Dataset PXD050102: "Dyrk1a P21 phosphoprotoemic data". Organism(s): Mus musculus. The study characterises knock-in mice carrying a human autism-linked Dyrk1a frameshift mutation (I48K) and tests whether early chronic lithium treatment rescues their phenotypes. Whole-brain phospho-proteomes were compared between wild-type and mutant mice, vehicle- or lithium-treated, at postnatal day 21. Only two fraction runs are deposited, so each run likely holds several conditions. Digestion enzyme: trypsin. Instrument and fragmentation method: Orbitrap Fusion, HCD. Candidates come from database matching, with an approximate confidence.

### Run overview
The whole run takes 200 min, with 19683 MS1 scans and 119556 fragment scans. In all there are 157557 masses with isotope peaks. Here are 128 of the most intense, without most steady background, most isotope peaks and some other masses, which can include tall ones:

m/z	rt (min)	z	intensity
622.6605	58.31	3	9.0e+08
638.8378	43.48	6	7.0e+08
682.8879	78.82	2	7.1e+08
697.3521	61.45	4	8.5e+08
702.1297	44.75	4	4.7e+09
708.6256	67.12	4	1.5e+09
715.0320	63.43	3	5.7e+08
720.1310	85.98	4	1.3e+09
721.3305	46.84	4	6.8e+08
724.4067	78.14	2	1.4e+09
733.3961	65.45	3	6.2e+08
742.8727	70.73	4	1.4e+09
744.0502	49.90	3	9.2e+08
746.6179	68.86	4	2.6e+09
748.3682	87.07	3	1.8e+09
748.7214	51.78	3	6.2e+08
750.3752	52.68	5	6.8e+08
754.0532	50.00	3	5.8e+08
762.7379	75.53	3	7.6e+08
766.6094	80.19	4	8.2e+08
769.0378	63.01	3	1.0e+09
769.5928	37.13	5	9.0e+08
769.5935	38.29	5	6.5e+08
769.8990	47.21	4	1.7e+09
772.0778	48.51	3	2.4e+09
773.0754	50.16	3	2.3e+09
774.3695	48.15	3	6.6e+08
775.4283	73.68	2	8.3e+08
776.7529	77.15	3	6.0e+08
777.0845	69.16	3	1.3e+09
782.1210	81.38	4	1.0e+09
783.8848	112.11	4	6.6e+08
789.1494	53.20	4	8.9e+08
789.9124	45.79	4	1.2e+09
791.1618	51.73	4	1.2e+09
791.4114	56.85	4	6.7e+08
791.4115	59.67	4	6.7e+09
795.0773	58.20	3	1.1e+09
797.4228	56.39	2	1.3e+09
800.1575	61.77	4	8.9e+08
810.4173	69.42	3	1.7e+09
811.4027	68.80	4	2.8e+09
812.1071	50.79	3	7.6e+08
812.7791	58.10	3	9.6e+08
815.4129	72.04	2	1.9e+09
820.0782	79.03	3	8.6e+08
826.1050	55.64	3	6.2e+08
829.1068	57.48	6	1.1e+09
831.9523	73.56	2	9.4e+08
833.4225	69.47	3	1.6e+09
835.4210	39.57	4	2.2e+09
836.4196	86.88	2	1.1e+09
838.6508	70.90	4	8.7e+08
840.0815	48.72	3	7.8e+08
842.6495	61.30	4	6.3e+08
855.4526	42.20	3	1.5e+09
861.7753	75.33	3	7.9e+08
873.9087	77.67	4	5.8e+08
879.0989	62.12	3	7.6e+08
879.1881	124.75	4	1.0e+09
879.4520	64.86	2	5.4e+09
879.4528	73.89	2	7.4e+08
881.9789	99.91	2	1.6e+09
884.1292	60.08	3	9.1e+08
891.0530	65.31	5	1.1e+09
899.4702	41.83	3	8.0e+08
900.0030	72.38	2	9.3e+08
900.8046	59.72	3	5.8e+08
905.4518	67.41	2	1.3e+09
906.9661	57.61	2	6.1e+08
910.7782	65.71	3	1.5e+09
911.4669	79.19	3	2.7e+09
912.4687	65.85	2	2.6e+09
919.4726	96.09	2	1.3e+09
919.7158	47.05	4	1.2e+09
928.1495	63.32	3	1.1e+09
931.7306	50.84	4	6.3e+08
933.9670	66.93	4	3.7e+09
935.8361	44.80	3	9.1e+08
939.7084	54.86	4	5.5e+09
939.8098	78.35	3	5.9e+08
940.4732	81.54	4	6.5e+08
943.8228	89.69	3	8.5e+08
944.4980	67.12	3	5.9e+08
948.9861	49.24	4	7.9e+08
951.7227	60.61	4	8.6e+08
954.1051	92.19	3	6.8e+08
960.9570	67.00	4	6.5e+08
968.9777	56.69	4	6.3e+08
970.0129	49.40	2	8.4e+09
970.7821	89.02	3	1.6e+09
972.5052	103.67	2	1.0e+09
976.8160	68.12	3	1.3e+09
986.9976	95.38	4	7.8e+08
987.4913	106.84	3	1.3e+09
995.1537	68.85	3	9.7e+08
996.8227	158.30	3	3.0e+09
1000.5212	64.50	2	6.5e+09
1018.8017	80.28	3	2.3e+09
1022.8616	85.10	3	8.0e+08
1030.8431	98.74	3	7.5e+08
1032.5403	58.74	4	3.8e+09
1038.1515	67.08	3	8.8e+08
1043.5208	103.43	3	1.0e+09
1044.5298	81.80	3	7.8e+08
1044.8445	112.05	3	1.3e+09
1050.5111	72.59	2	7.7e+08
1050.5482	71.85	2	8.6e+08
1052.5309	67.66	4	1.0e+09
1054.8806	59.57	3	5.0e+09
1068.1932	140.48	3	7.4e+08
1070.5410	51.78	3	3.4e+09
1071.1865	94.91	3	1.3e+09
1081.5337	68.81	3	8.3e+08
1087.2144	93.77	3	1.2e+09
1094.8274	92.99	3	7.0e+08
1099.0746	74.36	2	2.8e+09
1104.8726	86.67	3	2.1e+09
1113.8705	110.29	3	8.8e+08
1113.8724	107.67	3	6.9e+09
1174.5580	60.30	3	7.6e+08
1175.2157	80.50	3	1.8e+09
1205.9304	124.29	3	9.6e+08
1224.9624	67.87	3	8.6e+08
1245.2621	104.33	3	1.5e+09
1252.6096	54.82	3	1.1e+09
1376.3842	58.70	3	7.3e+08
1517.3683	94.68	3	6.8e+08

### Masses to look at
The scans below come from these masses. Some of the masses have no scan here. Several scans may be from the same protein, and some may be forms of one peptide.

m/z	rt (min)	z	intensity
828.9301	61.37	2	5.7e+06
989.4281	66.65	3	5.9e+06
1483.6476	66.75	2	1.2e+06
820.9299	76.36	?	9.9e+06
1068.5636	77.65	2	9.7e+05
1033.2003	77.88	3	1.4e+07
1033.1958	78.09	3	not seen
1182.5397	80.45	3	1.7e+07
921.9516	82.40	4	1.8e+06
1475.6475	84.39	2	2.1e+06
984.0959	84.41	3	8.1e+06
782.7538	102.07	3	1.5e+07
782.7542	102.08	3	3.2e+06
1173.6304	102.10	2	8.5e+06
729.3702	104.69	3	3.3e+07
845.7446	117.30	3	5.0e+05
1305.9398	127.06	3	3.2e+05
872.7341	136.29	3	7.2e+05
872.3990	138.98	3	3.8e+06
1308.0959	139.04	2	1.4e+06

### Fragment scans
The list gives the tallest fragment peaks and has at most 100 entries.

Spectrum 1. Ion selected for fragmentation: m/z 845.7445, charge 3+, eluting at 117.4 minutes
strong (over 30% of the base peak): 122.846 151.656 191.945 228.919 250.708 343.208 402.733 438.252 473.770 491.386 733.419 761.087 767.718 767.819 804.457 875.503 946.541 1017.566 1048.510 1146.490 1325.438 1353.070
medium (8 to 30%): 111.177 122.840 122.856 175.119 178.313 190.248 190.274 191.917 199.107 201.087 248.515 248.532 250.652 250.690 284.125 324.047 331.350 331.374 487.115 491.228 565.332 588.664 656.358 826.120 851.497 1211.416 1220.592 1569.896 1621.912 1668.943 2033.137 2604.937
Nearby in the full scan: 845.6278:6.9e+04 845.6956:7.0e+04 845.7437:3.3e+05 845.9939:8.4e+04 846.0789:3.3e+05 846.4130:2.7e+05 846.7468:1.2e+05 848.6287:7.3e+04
Peptide matches: {"[+304.2071]-WEIAAAAAETAPTSTYSS[+79.9663]PAR": "likely", "[+304.2071]-WEIAAAAAETAPTSTYS[+79.9663]SPAR": "unlikely", "[+304.2071]-WEIAAAAAETAPTS[+79.9663]TYSSPAR": "unlikely"}
Annotated peaks, assuming the first: 175.119 = y1 | 343.208 = y3 | 733.419 = b3 | 804.457 = b4 | 875.503 = b5 | 946.541 = b6 | 1017.566 = b7 | 1048.510 = y10-H3PO4 | 1146.490 = y10 | 1220.592 = y12-H3PO4

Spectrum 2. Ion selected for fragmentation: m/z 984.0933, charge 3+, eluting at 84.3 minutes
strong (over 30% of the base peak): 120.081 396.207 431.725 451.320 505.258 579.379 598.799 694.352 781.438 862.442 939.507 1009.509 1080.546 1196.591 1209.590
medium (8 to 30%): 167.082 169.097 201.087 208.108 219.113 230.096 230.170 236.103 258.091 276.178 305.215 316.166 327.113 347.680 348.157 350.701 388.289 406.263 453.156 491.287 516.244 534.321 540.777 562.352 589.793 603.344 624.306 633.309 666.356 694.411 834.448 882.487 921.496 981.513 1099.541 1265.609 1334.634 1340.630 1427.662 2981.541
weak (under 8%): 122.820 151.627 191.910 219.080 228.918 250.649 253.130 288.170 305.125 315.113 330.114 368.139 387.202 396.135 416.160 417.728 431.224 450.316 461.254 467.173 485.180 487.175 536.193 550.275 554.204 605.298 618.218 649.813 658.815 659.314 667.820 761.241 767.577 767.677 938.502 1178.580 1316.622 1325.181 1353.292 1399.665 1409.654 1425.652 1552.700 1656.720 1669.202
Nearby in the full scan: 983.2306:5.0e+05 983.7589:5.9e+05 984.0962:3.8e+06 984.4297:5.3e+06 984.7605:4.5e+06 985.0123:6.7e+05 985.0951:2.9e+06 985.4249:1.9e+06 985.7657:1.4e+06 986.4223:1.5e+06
Peptide matches: {"[+304.2071]-TQC[+57.0215]PAFAEMSC[+57.0215]S[+79.9663]PC[+57.0215]GTSDQK[+304.2071]": "confident"}
Annotated peaks: 120.081 = imm. F | 169.097 = int(PA) | 201.087 = int(AE) | 219.080 = int(MS) | 219.113 = int(AF) | 230.096 = int(C[+57.0215]P-CO) | 258.091 = int(C[+57.0215]P) | 305.215 = tag ion | 315.113 = int(PC[+57.0215]G) | 316.166 = int(PAF) | 348.157 = int(FAE) | 387.202 = int(PAFA) | 406.263 = b1 | 416.160 = int(PC[+57.0215]GT) | 451.320 = y1 | 461.254 = y6-H2O++ | 516.244 = int(PAFAE) | 534.321 = b2 | 550.275 = y7++ | 562.352 = y2-NH3 | 579.379 = y2 | 589.793 = y8-H2O++ | 598.799 = y8++ | 618.218 = int(PC[+57.0215]GTSD) | 633.309 = y9-H3PO4++ | 666.356 = a3 | 694.352 = b3 | 694.411 = y3 | 781.438 = y4 | 834.448 = a5 | 862.442 = b5 | 882.487 = y5 | 921.496 = y6-H2O | 939.507 = y6 | 981.513 = a6 | 1009.509 = b6 | 1080.546 = b7 | 1099.541 = y7 | 1178.580 = y8-H2O | 1196.591 = y8 | 1209.590 = b8 | 1265.609 = y9-H3PO4 | 1340.630 = b9 | 1399.665 = a10 | 1409.654 = b10-H2O | 1425.652 = y10-H3PO4 | 1427.662 = b10 | 1656.720 = b12-H3PO4

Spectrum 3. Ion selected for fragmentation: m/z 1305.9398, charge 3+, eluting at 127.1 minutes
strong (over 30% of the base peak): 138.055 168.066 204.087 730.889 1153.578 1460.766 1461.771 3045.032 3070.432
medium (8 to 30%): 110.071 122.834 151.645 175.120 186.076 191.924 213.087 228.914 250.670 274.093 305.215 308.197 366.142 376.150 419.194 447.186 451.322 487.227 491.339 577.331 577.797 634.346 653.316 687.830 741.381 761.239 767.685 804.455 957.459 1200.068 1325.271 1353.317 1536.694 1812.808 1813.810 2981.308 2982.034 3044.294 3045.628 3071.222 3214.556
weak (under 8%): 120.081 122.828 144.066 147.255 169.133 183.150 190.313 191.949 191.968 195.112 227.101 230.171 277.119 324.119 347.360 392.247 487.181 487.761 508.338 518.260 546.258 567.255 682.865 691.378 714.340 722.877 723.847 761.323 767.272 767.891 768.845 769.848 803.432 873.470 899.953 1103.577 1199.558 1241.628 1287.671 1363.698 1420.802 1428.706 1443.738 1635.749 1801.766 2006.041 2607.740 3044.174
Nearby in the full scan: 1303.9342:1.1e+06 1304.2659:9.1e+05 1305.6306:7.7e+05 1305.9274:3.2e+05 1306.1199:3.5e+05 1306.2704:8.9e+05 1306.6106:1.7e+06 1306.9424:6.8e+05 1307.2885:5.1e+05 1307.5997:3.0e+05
Peptide matches: {"[+304.2071]-SGQGGIS[+79.9663]TESDC[+57.0215]AFEPDYAVPPLPVSEGMQHIR": "likely", "[+304.2071]-SGQGGIST[+79.9663]ESDC[+57.0215]AFEPDYAVPPLPVSEGMQHIR": "unlikely"}
Annotated peaks, assuming the first: 110.071 = imm. H | 120.081 = imm. F | 175.120 = y1 | 305.215 = tag ion | 308.197 = int(PPL) | 376.150 = int(PDY) | 392.247 = b1 | 447.186 = int(PDYA) | 546.258 = int(PDYAV) | 577.331 = b3 | 634.346 = b4 | 691.378 = b5 | 730.889 = y13++ | 741.381 = y6 | 804.455 = b6 | 873.470 = b7-H3PO4 | 957.459 = y8 | 1103.577 = b9-H3PO4 | 1153.578 = y10 | 1363.698 = y12 | 1443.738 = y13-NH3 | 1460.766 = y13 | 1461.771 = y13 iso1 | 1536.694 = b13-H3PO4 | 1812.808 = b15-H3PO4 | 1813.810 = b15-H3PO4 iso1 | 2006.041 = y18

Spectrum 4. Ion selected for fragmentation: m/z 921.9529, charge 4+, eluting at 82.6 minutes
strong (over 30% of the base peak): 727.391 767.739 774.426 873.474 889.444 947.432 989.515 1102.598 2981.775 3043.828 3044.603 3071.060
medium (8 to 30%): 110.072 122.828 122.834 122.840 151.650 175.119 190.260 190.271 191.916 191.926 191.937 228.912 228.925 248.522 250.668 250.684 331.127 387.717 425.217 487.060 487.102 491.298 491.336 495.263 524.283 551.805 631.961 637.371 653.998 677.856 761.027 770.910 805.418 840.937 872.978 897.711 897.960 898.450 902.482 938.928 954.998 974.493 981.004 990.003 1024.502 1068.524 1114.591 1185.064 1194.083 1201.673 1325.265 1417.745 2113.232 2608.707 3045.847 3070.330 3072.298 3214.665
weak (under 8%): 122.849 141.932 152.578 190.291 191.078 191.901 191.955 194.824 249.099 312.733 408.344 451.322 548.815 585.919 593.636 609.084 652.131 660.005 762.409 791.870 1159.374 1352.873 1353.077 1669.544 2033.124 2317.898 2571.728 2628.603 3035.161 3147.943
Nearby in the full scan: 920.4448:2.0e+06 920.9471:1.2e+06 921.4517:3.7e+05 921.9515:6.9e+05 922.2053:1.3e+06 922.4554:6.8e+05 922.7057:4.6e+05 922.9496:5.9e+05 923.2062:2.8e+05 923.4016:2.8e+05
Peptide matches: {"[+304.2071]-GNHVIRDEEVSS[+79.9663]ADISSSSEVISQHLVSYR": "probable"}
Annotated peaks: 110.072 = imm. H | 175.119 = y1 | 387.717 = y6++ | 425.217 = y3 | 491.298 = b6++ | 495.263 = y8++ | 524.283 = y4 | 548.815 = b7++ | 551.805 = y9++ | 631.961 = b14+++ | 637.371 = y5 | 660.005 = y18+++ | 677.856 = b9++ | 727.391 = b10++ | 770.910 = b11++ | 774.426 = y6 | 805.418 = b12-H3PO4++ | 840.937 = b13-H3PO4++ | 898.450 = b14-H3PO4++ | 902.482 = y7 | 938.928 = b14-NH3++ | 947.432 = b14++ | 954.998 = b15-H3PO4++ | 989.515 = y8 | 1102.598 = y9 | 1201.673 = y10 | 1417.745 = y12

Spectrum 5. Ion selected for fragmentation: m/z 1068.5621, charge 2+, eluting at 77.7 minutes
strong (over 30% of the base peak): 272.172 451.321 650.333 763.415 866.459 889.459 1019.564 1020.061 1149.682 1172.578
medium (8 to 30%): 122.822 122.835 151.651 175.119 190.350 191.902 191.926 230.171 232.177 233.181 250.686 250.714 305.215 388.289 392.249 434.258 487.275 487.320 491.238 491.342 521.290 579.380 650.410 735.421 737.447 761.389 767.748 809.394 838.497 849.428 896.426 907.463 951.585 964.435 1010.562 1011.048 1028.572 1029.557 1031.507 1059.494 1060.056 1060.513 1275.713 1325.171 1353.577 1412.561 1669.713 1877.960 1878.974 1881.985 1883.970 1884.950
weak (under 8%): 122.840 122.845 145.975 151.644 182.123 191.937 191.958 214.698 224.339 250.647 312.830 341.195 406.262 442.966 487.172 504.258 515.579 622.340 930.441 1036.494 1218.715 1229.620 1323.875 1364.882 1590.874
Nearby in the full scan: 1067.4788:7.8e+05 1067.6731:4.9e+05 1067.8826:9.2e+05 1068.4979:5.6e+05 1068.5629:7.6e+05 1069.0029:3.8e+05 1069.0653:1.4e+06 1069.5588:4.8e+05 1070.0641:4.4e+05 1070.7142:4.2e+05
Peptide matches: {"[+304.2071]-ESELGS[+79.9663]PTLTSAQK[+304.2071]": "confident"}
Annotated peaks: 305.215 = tag ion | 406.262 = a1 | 434.258 = b1 | 451.321 = y1 | 521.290 = b2 | 579.380 = y2 | 622.340 = a3 | 650.333 = b3 | 735.421 = a4 | 737.447 = y4 | 763.415 = b4 | 838.497 = y5 | 889.459 = b6-H3PO4 | 951.585 = y6 | 1019.564 = precursor-H3PO4++ | 1020.061 = precursor-H3PO4++ iso1 | 1060.056 = precursor-NH3++ | 1149.682 = y8

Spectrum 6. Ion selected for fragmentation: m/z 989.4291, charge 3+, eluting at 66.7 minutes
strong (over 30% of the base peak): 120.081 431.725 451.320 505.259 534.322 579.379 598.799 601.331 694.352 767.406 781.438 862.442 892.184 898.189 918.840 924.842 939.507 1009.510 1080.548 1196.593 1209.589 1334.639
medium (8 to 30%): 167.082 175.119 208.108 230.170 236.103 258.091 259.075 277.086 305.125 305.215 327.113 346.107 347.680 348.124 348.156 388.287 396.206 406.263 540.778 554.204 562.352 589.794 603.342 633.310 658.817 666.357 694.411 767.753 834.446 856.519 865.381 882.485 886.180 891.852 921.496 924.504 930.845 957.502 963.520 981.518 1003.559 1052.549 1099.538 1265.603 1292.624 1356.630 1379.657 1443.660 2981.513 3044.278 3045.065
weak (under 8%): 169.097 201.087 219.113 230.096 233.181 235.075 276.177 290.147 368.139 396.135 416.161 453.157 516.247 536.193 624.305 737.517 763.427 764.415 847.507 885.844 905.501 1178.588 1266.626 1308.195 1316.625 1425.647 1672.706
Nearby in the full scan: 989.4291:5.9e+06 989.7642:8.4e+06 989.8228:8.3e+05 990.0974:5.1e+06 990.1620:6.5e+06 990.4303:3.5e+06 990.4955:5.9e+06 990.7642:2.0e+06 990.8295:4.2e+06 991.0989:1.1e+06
Against scan 2, this peptide measures about 16.01 Da heavier. Shared peaks include scan 2's y2, y3, y4, y5, y6, y7, y8 and y8++. Shifted by that mass: scan 2's b9 to 1356.630, b10 to 1443.660.
Peptide matches: {"[+304.2071]-TQC[+57.0215]PAFAEM[+15.9949]SC[+57.0215]S[+79.9663]PC[+57.0215]GTSDQK[+304.2071]": "probable"}
Annotated peaks: 120.081 = imm. F | 169.097 = int(PA) | 201.087 = int(AE) | 219.113 = int(AF) | 230.096 = int(C[+57.0215]P-CO) | 235.075 = int(M[+15.9949]S) | 258.091 = int(C[+57.0215]P) | 259.075 = int(EM[+15.9949]-H2O) | 277.086 = int(EM[+15.9949]) | 305.215 = tag ion | 348.124 = int(AEM[+15.9949]) | 348.156 = int(FAE) | 406.263 = b1 | 416.161 = int(PC[+57.0215]GT) | 451.320 = y1 | 516.247 = int(PAFAE) | 534.322 = b2 | 562.352 = y2-NH3 | 579.379 = y2 | 589.794 = y8-H2O++ | 598.799 = y8++ | 633.310 = y9-H3PO4++ | 666.357 = a3 | 694.352 = b3 | 694.411 = y3 | 763.427 = y4-H2O | 764.415 = y4-NH3 | 781.438 = y4 | 834.446 = a5 | 862.442 = b5 | 882.485 = y5 | 921.496 = y6-H2O | 939.507 = y6 | 981.518 = a6 | 1009.510 = b6 | 1052.549 = a7 | 1080.548 = b7 | 1099.538 = y7 | 1178.588 = y8-H2O | 1196.593 = y8 | 1209.589 = b8 | 1265.603 = y9-H3PO4 | 1292.624 = b9-CH4SO | 1356.630 = b9 | 1379.657 = b10-CH4SO | 1425.647 = b10-H2O | 1443.660 = b10 | 1672.706 = b12-H3PO4

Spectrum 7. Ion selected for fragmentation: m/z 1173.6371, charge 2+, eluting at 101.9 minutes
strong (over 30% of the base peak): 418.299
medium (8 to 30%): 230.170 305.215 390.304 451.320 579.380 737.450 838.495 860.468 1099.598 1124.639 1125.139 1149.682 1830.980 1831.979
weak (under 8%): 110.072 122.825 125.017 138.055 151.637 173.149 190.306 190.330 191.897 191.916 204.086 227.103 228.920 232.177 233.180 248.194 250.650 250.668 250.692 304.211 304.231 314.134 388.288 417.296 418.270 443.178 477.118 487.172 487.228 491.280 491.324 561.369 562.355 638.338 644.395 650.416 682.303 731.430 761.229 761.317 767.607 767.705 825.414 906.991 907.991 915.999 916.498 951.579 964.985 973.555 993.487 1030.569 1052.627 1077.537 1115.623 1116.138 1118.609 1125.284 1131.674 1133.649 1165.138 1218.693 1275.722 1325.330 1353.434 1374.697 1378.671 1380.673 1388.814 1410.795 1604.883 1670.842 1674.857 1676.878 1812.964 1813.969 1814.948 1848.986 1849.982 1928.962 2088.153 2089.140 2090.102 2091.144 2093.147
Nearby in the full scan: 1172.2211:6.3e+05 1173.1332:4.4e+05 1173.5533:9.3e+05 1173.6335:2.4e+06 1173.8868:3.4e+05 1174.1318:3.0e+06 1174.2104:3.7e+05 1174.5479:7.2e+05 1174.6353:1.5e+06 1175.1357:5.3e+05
Compared with scan 5, this peptide measures about 210.15 Da heavier. Recurring here: scan 5's y1, y2, y4, y5, y6 and y8. Shifted by that mass: that scan's b1 to 644.395 (b3 here), b2 to 731.430 (b4 here), b3 to 860.468 (b5 here), b4 to 973.555 (b6 here).
Peptide matches: {"[+304.2071]-IPESELGS[+79.9663]PTLTSAQK[+304.2071]": "confident"}
Annotated peaks: 227.103 = int(PE) | 305.215 = tag ion | 314.134 = int(PES) | 390.304 = a1 | 418.299 = b1 | 443.178 = int(PESE) | 451.320 = y1 | 561.369 = y2-H2O | 562.355 = y2-NH3 | 579.380 = y2 | 644.395 = b3 | 650.416 = y3 | 731.430 = b4 | 737.450 = y4 | 838.495 = y5 | 860.468 = b5 | 915.999 = y15-H3PO4++ | 916.498 = y15-H3PO4++ iso1 | 951.579 = y6 | 964.985 = y15++ | 973.555 = b6 | 1030.569 = b7 | 1052.627 = y7 | 1099.598 = b8-H3PO4 | 1124.639 = precursor-H3PO4++ | 1125.139 = precursor-H3PO4++ iso1 | 1131.674 = y8-H2O | 1149.682 = y8 | 1218.693 = y9-H3PO4 | 1275.722 = y10-H3PO4 | 1388.814 = y11-H3PO4 | 1410.795 = b11-H3PO4 | 1604.883 = y13-H3PO4 | 1830.980 = y15-H3PO4 | 1831.979 = y15-H3PO4 iso1 | 1928.962 = y15

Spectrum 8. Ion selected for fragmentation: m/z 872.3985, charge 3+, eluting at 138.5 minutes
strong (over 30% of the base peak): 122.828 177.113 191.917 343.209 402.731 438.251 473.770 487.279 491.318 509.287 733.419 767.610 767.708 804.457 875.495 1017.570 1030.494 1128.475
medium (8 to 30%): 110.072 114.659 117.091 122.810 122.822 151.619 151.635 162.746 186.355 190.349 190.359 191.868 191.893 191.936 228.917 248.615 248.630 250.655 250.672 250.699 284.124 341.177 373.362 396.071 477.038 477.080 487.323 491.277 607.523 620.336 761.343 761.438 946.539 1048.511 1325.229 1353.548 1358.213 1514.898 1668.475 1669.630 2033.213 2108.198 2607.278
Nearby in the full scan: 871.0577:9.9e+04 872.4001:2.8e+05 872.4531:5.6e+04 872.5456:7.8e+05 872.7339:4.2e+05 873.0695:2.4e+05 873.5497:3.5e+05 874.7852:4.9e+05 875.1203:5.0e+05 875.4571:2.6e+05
Peptide matches: {"[+304.2071]-WEIAAAAAETAPTSTYS[+79.9663]S[+79.9663]PAR": "unlikely", "[+304.2071]-WEIAAAAAET[+79.9663]APTSTYSS[+79.9663]PAR": "unlikely", "[+304.2071]-WEIAAAAAETAPTSTY[+79.9663]SS[+79.9663]PAR": "unlikely", "[+304.2071]-WEIAAAAAETAPTS[+79.9663]TYSS[+79.9663]PAR": "unlikely"}
Annotated peaks, assuming the first: 343.209 = y3 | 620.336 = b2 | 733.419 = b3 | 804.457 = b4 | 875.495 = b5 | 946.539 = b6 | 1017.570 = b7 | 1128.475 = y10-H3PO4

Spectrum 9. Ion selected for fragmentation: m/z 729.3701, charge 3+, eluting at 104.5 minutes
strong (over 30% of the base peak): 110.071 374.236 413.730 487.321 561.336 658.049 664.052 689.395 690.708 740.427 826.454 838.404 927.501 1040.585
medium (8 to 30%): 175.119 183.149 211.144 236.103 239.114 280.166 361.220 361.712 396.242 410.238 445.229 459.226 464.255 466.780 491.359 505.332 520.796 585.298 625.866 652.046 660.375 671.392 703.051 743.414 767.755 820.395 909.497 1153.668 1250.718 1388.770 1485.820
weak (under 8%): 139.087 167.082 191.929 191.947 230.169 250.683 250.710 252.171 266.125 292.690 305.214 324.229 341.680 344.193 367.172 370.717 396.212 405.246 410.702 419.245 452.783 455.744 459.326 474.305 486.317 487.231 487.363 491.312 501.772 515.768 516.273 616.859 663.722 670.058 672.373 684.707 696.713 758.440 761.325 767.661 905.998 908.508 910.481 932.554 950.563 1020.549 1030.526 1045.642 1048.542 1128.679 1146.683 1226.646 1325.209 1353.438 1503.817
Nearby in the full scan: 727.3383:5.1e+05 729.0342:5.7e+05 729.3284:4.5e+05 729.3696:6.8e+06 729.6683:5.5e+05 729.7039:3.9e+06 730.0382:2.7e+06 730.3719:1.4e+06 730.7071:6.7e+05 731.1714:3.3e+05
Peptide matches: {"[+304.2071]-S[+79.9663]LPSS[+79.9663]PLLTHQSISVR": "probable"}
Annotated peaks: 110.071 = imm. H | 175.119 = y1 | 183.149 = int(LP-CO) | 211.144 = int(LP) | 239.114 = int(TH) | 266.125 = int(HQ) | 305.214 = tag ion | 324.229 = int(PLL) | 344.193 = y3-NH3 | 361.220 = y3 | 367.172 = int(THQ) | 413.730 = y7++ | 455.744 = y8-NH3++ | 464.255 = y8++ | 474.305 = y4 | 487.321 = b2-H3PO4 | 520.796 = y9++ | 561.336 = y5 | 585.298 = b2 | 616.859 = y11-H2O++ | 625.866 = y11++ | 660.375 = y12-H3PO4++ | 672.373 = y6-NH3 | 689.395 = y6 | 696.713 = precursor-H3PO4+++ | 826.454 = y7 | 838.404 = b5-H3PO4 | 909.497 = y8-H2O | 910.481 = y8-NH3 | 927.501 = y8 | 1040.585 = y9 | 1048.542 = b7-H3PO4 | 1153.668 = y10 | 1250.718 = y11 | 1503.817 = y14-H3PO4

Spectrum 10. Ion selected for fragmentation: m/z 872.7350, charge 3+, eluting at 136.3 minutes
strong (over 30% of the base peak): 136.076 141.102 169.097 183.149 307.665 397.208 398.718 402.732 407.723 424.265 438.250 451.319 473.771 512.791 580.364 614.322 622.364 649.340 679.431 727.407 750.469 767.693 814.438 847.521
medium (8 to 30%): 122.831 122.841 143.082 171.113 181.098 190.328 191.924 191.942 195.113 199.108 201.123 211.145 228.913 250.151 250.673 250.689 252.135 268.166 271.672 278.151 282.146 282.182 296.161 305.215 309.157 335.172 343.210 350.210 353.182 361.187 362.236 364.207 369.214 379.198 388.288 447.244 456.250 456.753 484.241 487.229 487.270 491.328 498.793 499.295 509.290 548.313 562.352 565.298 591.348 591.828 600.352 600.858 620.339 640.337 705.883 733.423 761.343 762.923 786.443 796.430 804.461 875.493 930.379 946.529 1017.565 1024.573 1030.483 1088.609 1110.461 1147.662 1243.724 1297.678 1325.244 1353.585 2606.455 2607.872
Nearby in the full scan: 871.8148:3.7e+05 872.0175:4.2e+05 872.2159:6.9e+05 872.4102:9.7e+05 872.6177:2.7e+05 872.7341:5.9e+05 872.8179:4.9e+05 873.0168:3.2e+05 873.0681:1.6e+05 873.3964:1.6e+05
Peptide matches: {"[+304.2071]-WEIAAAAAETAPTSTYS[+79.9663]S[+79.9663]PAR via the M+1 peak": "unlikely", "[+304.2071]-WEIAAAAAETAPTSTY[+79.9663]SS[+79.9663]PAR via the M+1 peak": "unlikely", "[+304.2071]-WEIAAAAAETAPTS[+79.9663]TYSS[+79.9663]PAR via the M+1 peak": "unlikely", "[+304.2071]-WEIAAAAAETAPTST[+79.9663]YSS[+79.9663]PAR via the M+1 peak": "unlikely"}
Annotated peaks, assuming the first: 136.076 = imm. Y | 305.215 = tag ion | 343.210 = y3 | 620.339 = b2 | 733.423 = b3 | 786.443 = b4-H2O | 804.461 = b4 | 875.493 = b5 | 930.379 = y8-H3PO4 | 946.529 = b6 | 1017.565 = b7 | 1088.609 = b8

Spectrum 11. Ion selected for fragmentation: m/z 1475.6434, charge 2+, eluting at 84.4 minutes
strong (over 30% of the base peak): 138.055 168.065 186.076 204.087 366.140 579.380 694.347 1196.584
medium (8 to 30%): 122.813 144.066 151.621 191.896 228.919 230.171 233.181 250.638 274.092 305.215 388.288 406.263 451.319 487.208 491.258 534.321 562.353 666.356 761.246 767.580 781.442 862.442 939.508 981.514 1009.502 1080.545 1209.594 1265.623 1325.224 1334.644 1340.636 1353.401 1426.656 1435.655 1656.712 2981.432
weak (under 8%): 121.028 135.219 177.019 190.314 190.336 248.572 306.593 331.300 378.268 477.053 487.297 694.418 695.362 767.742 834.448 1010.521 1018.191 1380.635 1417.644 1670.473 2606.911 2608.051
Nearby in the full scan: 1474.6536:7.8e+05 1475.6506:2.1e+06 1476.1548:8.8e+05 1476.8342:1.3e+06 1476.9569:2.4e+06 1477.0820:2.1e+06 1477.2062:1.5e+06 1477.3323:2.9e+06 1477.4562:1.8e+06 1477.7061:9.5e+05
The same neutral mass as scan 2, at another charge and at about the same time. The peaks in common include scan 2's b8, b9, y1, y2, y3, y4, y6 and y8.
Peptide matches: {"[+304.2071]-TQC[+57.0215]PAFAEMSC[+57.0215]S[+79.9663]PC[+57.0215]GTSDQK[+304.2071]": "probable"}
Annotated peaks: 305.215 = tag ion | 378.268 = a1 | 406.263 = b1 | 451.319 = y1 | 534.321 = b2 | 562.353 = y2-NH3 | 579.380 = y2 | 666.356 = a3 | 694.347 = b3 | 694.418 = y3 | 781.442 = y4 | 834.448 = a5 | 862.442 = b5 | 939.508 = y6 | 981.514 = a6 | 1009.502 = b6 | 1080.545 = b7 | 1196.584 = y8 | 1209.594 = b8 | 1265.623 = y9-H3PO4 | 1340.636 = b9 | 1426.656 = precursor-H3PO4++ | 1656.712 = b12-H3PO4

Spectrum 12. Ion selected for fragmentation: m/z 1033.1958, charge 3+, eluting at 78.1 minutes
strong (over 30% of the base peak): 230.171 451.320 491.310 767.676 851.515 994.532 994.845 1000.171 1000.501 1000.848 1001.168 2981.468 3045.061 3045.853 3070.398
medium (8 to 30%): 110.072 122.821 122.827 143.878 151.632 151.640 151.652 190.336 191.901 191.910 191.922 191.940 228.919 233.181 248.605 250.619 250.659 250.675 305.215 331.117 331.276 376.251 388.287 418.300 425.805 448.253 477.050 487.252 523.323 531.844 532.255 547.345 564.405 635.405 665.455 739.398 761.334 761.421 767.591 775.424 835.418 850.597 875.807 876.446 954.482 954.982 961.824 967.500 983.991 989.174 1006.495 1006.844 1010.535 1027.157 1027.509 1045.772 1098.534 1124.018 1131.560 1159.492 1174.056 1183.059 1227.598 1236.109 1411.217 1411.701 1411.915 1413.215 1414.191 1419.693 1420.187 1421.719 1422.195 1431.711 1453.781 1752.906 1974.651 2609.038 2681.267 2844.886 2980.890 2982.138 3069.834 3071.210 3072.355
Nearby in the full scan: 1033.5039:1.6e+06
Peptide matches: {"[+304.2071]-IK[+304.2071]PDENEDSDSS[+79.9663]LQGETLK[+304.2071]": "possible", "[+304.2071]-IK[+304.2071]PDENEDSDS[+79.9663]SLQGETLK[+304.2071]": "unlikely", "[+304.2071]-IK[+304.2071]PDENEDS[+79.9663]DSSLQGETLK[+304.2071]": "unlikely"}
Annotated peaks, assuming the first: 305.215 = tag ion | 418.300 = b1 | 425.805 = b2++ | 451.320 = y1 | 523.323 = b4-NH3++ | 531.844 = b4++ | 564.405 = y2 | 665.455 = y3 | 775.424 = b8++ | 850.597 = b2 | 851.515 = y5 | 876.446 = b10++ | 954.482 = b12-H3PO4++ | 954.982 = b12-H3PO4++ iso1 | 1027.509 = precursor-NH3+++

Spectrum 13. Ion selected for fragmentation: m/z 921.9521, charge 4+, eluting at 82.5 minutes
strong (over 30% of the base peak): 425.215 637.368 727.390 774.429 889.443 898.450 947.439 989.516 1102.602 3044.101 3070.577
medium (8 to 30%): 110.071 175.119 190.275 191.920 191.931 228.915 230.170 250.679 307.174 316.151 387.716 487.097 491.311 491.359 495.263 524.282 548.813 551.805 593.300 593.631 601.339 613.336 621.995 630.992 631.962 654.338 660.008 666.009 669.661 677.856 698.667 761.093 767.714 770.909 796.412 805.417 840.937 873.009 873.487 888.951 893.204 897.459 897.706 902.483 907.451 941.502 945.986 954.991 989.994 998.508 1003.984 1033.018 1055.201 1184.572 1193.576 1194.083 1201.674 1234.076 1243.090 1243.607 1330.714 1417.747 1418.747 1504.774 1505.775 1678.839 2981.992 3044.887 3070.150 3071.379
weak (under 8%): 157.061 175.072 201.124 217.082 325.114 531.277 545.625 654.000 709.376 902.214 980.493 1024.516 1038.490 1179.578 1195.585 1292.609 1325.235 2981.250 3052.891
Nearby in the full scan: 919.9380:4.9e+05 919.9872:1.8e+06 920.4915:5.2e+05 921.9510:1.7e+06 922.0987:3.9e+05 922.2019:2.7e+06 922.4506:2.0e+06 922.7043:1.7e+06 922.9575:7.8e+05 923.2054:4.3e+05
Same precursor as scan 4 and at about the same time. Shared peaks include scan 4's y7, y8, y8++, y9, y9++, y10, y12 and y18+++.
Peptide matches: {"[+304.2071]-GNHVIRDEEVSS[+79.9663]ADISSSSEVISQHLVSYR": "probable", "[+304.2071]-GNHVIRDEEVS[+79.9663]SADISSSSEVISQHLVSYR": "unlikely"}
Annotated peaks, assuming the first: 110.071 = imm. H | 157.061 = int(SS-H2O) | 175.072 = int(SS) | 175.119 = y1 | 201.124 = int(IS) | 217.082 = int(SE) | 307.174 = b3++ | 316.151 = int(EVS) | 387.716 = y6++ | 425.215 = y3 | 495.263 = y8++ | 524.282 = y4 | 531.277 = y14+++ | 548.813 = b7++ | 551.805 = y9++ | 601.339 = y10++ | 613.336 = b3 | 631.962 = b14+++ | 637.368 = y5 | 660.008 = y18+++ | 669.661 = b15+++ | 677.856 = b9++ | 698.667 = b16+++ | 709.376 = y12++ | 727.390 = b10++ | 770.909 = b11++ | 774.429 = y6 | 796.412 = y14++ | 805.417 = b12-H3PO4++ | 840.937 = b13-H3PO4++ | 897.459 = precursor-H3PO4++++ | 897.706 = precursor-H3PO4++++ iso1 | 898.450 = b14-H3PO4++ | 902.483 = y7 | 947.439 = b14++ | 954.991 = b15-H3PO4++ | 980.493 = y18-H2O++ | 989.516 = y8 | 998.508 = b16-H3PO4++ | 1003.984 = b15++ | 1038.490 = b16-H2O++ | 1102.602 = y9 | 1193.576 = b20-H3PO4++ | 1194.083 = b20-H3PO4++ iso1 | 1201.674 = y10 | 1330.714 = y11 | 1417.747 = y12 | 1418.747 = y12 iso1 | 1504.774 = y13 | 1505.775 = y13 iso1 | 1678.839 = y15

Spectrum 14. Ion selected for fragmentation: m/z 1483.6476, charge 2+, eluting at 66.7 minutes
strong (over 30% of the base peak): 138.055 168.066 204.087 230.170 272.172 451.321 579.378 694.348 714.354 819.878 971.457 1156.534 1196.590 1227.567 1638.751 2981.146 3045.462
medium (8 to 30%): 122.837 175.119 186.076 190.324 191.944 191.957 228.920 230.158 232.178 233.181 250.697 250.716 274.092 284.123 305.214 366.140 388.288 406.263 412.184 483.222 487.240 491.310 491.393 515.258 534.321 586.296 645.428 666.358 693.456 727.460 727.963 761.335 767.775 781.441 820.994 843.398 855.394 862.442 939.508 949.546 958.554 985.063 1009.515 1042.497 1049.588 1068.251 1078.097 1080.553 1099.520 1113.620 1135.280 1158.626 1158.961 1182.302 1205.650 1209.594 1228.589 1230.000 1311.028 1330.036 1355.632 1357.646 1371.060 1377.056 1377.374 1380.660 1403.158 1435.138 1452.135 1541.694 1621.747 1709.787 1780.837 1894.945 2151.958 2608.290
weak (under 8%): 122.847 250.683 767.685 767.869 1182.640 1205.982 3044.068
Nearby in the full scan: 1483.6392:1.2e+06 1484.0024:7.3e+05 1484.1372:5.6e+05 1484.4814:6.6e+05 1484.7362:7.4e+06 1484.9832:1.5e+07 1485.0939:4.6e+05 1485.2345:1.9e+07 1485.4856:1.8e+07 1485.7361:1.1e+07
Same neutral mass as scan 6, at another charge and at about the same time. Recurring here: scan 6's b6, b7, b8, y1, y2, y4, y6 and y8.
Peptide matches: {"[+304.2071]-TQC[+57.0215]PAFAEM[+15.9949]SC[+57.0215]S[+79.9663]PC[+57.0215]GTSDQK[+304.2071]": "likely", "[+304.2071]-TQC[+57.0215]PAFAEM[+15.9949]S[+79.9663]C[+57.0215]SPC[+57.0215]GTSDQK[+304.2071]": "unlikely"}
Annotated peaks, assuming the first: 305.214 = tag ion | 406.263 = b1 | 451.321 = y1 | 534.321 = b2 | 579.378 = y2 | 666.358 = a3 | 694.348 = b3 | 781.441 = y4 | 862.442 = b5 | 939.508 = y6 | 1009.515 = b6 | 1080.553 = b7 | 1196.590 = y8 | 1209.594 = b8

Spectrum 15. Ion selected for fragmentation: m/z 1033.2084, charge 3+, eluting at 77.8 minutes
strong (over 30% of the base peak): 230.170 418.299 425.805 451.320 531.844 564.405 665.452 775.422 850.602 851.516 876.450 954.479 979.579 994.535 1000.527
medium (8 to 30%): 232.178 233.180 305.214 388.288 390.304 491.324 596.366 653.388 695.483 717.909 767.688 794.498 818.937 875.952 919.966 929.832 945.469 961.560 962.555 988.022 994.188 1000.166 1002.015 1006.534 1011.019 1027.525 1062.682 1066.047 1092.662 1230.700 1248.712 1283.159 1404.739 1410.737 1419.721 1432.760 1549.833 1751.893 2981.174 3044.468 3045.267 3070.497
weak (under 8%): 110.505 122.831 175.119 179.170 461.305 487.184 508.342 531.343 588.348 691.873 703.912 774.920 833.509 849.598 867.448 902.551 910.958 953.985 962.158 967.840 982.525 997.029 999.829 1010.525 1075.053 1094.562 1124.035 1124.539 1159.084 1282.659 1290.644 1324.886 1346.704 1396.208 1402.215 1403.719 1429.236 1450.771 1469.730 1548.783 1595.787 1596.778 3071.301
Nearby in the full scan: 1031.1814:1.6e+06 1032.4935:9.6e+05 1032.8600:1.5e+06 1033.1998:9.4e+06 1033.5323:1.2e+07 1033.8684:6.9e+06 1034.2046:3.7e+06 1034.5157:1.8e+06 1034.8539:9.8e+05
Peptide matches: {"[+304.2071]-IK[+304.2071]PDENEDSDSS[+79.9663]LQGETLK[+304.2071]": "probable", "[+304.2071]-IK[+304.2071]PDENEDSDS[+79.9663]SLQGETLK[+304.2071]": "unlikely"}
Annotated peaks, assuming the first: 305.214 = tag ion | 390.304 = a1 | 418.299 = b1 | 425.805 = b2++ | 451.320 = y1 | 531.844 = b4++ | 564.405 = y2 | 596.366 = b5++ | 653.388 = b6++ | 665.452 = y3 | 717.909 = b7++ | 775.422 = b8++ | 794.498 = y4 | 818.937 = b9++ | 833.509 = y5-H2O | 850.602 = b2 | 851.516 = y5 | 867.448 = b10-H2O++ | 876.450 = b10++ | 910.958 = b11-H2O++ | 919.966 = b11++ | 954.479 = b12-H3PO4++ | 961.560 = y6-H2O | 962.555 = y6-NH3 | 979.579 = y6 | 1011.019 = b13-H3PO4++ | 1027.525 = precursor-NH3+++ | 1062.682 = b4 | 1075.053 = b14-H3PO4++ | 1092.662 = y7 | 1124.035 = b14++ | 1124.539 = b14++ iso1 | 1248.712 = y9-H3PO4 | 1450.771 = y11-H3PO4 | 1549.833 = b8 | 1751.893 = b10

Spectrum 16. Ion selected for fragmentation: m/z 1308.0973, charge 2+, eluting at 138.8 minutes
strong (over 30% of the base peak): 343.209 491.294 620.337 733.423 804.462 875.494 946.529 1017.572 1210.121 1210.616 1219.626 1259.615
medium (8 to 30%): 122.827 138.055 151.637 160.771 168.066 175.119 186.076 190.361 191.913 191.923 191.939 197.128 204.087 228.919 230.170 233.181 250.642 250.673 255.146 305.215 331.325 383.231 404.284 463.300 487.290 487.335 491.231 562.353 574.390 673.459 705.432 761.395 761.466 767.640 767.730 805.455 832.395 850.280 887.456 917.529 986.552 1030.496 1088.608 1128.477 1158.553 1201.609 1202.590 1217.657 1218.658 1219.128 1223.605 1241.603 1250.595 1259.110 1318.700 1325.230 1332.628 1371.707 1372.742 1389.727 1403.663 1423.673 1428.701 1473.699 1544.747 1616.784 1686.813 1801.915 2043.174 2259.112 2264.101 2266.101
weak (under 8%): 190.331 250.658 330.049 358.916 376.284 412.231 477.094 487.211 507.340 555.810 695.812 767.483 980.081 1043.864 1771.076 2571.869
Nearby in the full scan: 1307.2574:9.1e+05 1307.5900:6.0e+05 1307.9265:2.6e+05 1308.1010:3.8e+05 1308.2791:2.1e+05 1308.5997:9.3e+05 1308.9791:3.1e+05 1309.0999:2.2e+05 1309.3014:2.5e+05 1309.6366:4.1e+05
Peptide matches: {"[+304.2071]-WEIAAAAAETAPTSTYS[+79.9663]S[+79.9663]PAR": "possible", "[+304.2071]-WEIAAAAAETAPTS[+79.9663]TYSS[+79.9663]PAR": "unlikely", "[+304.2071]-WEIAAAAAETAPTSTY[+79.9663]SS[+79.9663]PAR": "unlikely", "[+304.2071]-WEIAAAAAETAPTST[+79.9663]YSS[+79.9663]PAR": "unlikely"}
Annotated peaks, assuming the first: 175.119 = y1 | 305.215 = tag ion | 343.209 = y3 | 412.231 = y4-H3PO4 | 463.300 = a1 | 491.294 = b1 | 620.337 = b2 | 705.432 = a3 | 733.423 = b3 | 804.462 = b4 | 875.494 = b5 | 946.529 = b6 | 1017.572 = b7 | 1088.608 = b8 | 1128.477 = y10-H3PO4 | 1217.657 = b9 | 1218.658 = b9 iso1 | 1259.110 = precursor-H3PO4++ | 1318.700 = b10 | 1371.707 = b11-H2O | 1389.727 = b11

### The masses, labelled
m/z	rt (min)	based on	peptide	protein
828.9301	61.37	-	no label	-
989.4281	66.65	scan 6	[+304.2071]-TQC[+57.0215]PAFAEM[+15.9949]SC[+57.0215]S[+79.9663]PC[+57.0215]GTSDQK[+304.2071]	Hectd4
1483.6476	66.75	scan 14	[+304.2071]-TQC[+57.0215]PAFAEM[+15.9949]SC[+57.0215]S[+79.9663]PC[+57.0215]GTSDQK[+304.2071] (site uncertain)	Hectd4
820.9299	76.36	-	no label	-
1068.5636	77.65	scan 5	[+304.2071]-ESELGS[+79.9663]PTLTSAQK[+304.2071]	Tanc2
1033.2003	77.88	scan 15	[+304.2071]-IK[+304.2071]PDENEDSDSS[+79.9663]LQGETLK[+304.2071] (site uncertain)	Hectd4
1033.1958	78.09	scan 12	[+304.2071]-IK[+304.2071]PDENEDSDSS[+79.9663]LQGETLK[+304.2071] (site uncertain)	Hectd4
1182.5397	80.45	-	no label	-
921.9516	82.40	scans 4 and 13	[+304.2071]-GNHVIRDEEVSS[+79.9663]ADISSSSEVISQHLVSYR	Tpr
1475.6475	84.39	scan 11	[+304.2071]-TQC[+57.0215]PAFAEMSC[+57.0215]S[+79.9663]PC[+57.0215]GTSDQK[+304.2071]	Hectd4
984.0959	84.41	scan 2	[+304.2071]-TQC[+57.0215]PAFAEMSC[+57.0215]S[+79.9663]PC[+57.0215]GTSDQK[+304.2071]	Hectd4
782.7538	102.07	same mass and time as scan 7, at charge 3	[+304.2071]-IPESELGS[+79.9663]PTLTSAQK[+304.2071]	Tanc2
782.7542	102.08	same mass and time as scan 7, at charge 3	[+304.2071]-IPESELGS[+79.9663]PTLTSAQK[+304.2071]	Tanc2
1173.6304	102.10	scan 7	[+304.2071]-IPESELGS[+79.9663]PTLTSAQK[+304.2071]	Tanc2
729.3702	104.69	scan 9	[+304.2071]-S[+79.9663]LPSS[+79.9663]PLLTHQSISVR	Tanc2
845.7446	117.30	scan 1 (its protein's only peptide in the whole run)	[+304.2071]-WEIAAAAAETAPTSTYSS[+79.9663]PAR (site uncertain)	Hspa12a (rests on one peptide)
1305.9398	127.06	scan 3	[+304.2071]-SGQGGIS[+79.9663]TESDC[+57.0215]AFEPDYAVPPLPVSEGMQHIR (site uncertain)	Tanc2
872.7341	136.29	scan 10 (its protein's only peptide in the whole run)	[+304.2071]-WEIAAAAAETAPTSTYS[+79.9663]S[+79.9663]PAR via the M+1 peak (only a guess)	Hspa12a, if the peptide is right (rests on one peptide)
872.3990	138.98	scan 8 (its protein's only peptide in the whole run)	[+304.2071]-WEIAAAAAETAPTSTYS[+79.9663]S[+79.9663]PAR (only a guess)	Hspa12a, if the peptide is right (rests on one peptide)
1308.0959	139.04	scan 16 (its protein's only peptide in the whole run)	[+304.2071]-WEIAAAAAETAPTSTYS[+79.9663]S[+79.9663]PAR (site uncertain)	Hspa12a (rests on one peptide)

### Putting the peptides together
- Scans 2, 6, 11, 12, 14 and 15: 2 peptides of HECT domain E3 ubiquitin protein ligase 4 (Hectd4, E9Q2E4). These scans cover residues 899-917 and 1017-1036 of its 4418 residues.
- Scans 3, 5, 7 and 9: 4 peptides of Tetratricopeptide repeat, ankyrin repeat and coiled-coil containing 2 (Tanc2, A0A140LJD2). These scans cover residues 21-53, 61-76 and 98-113 of its 152 residues.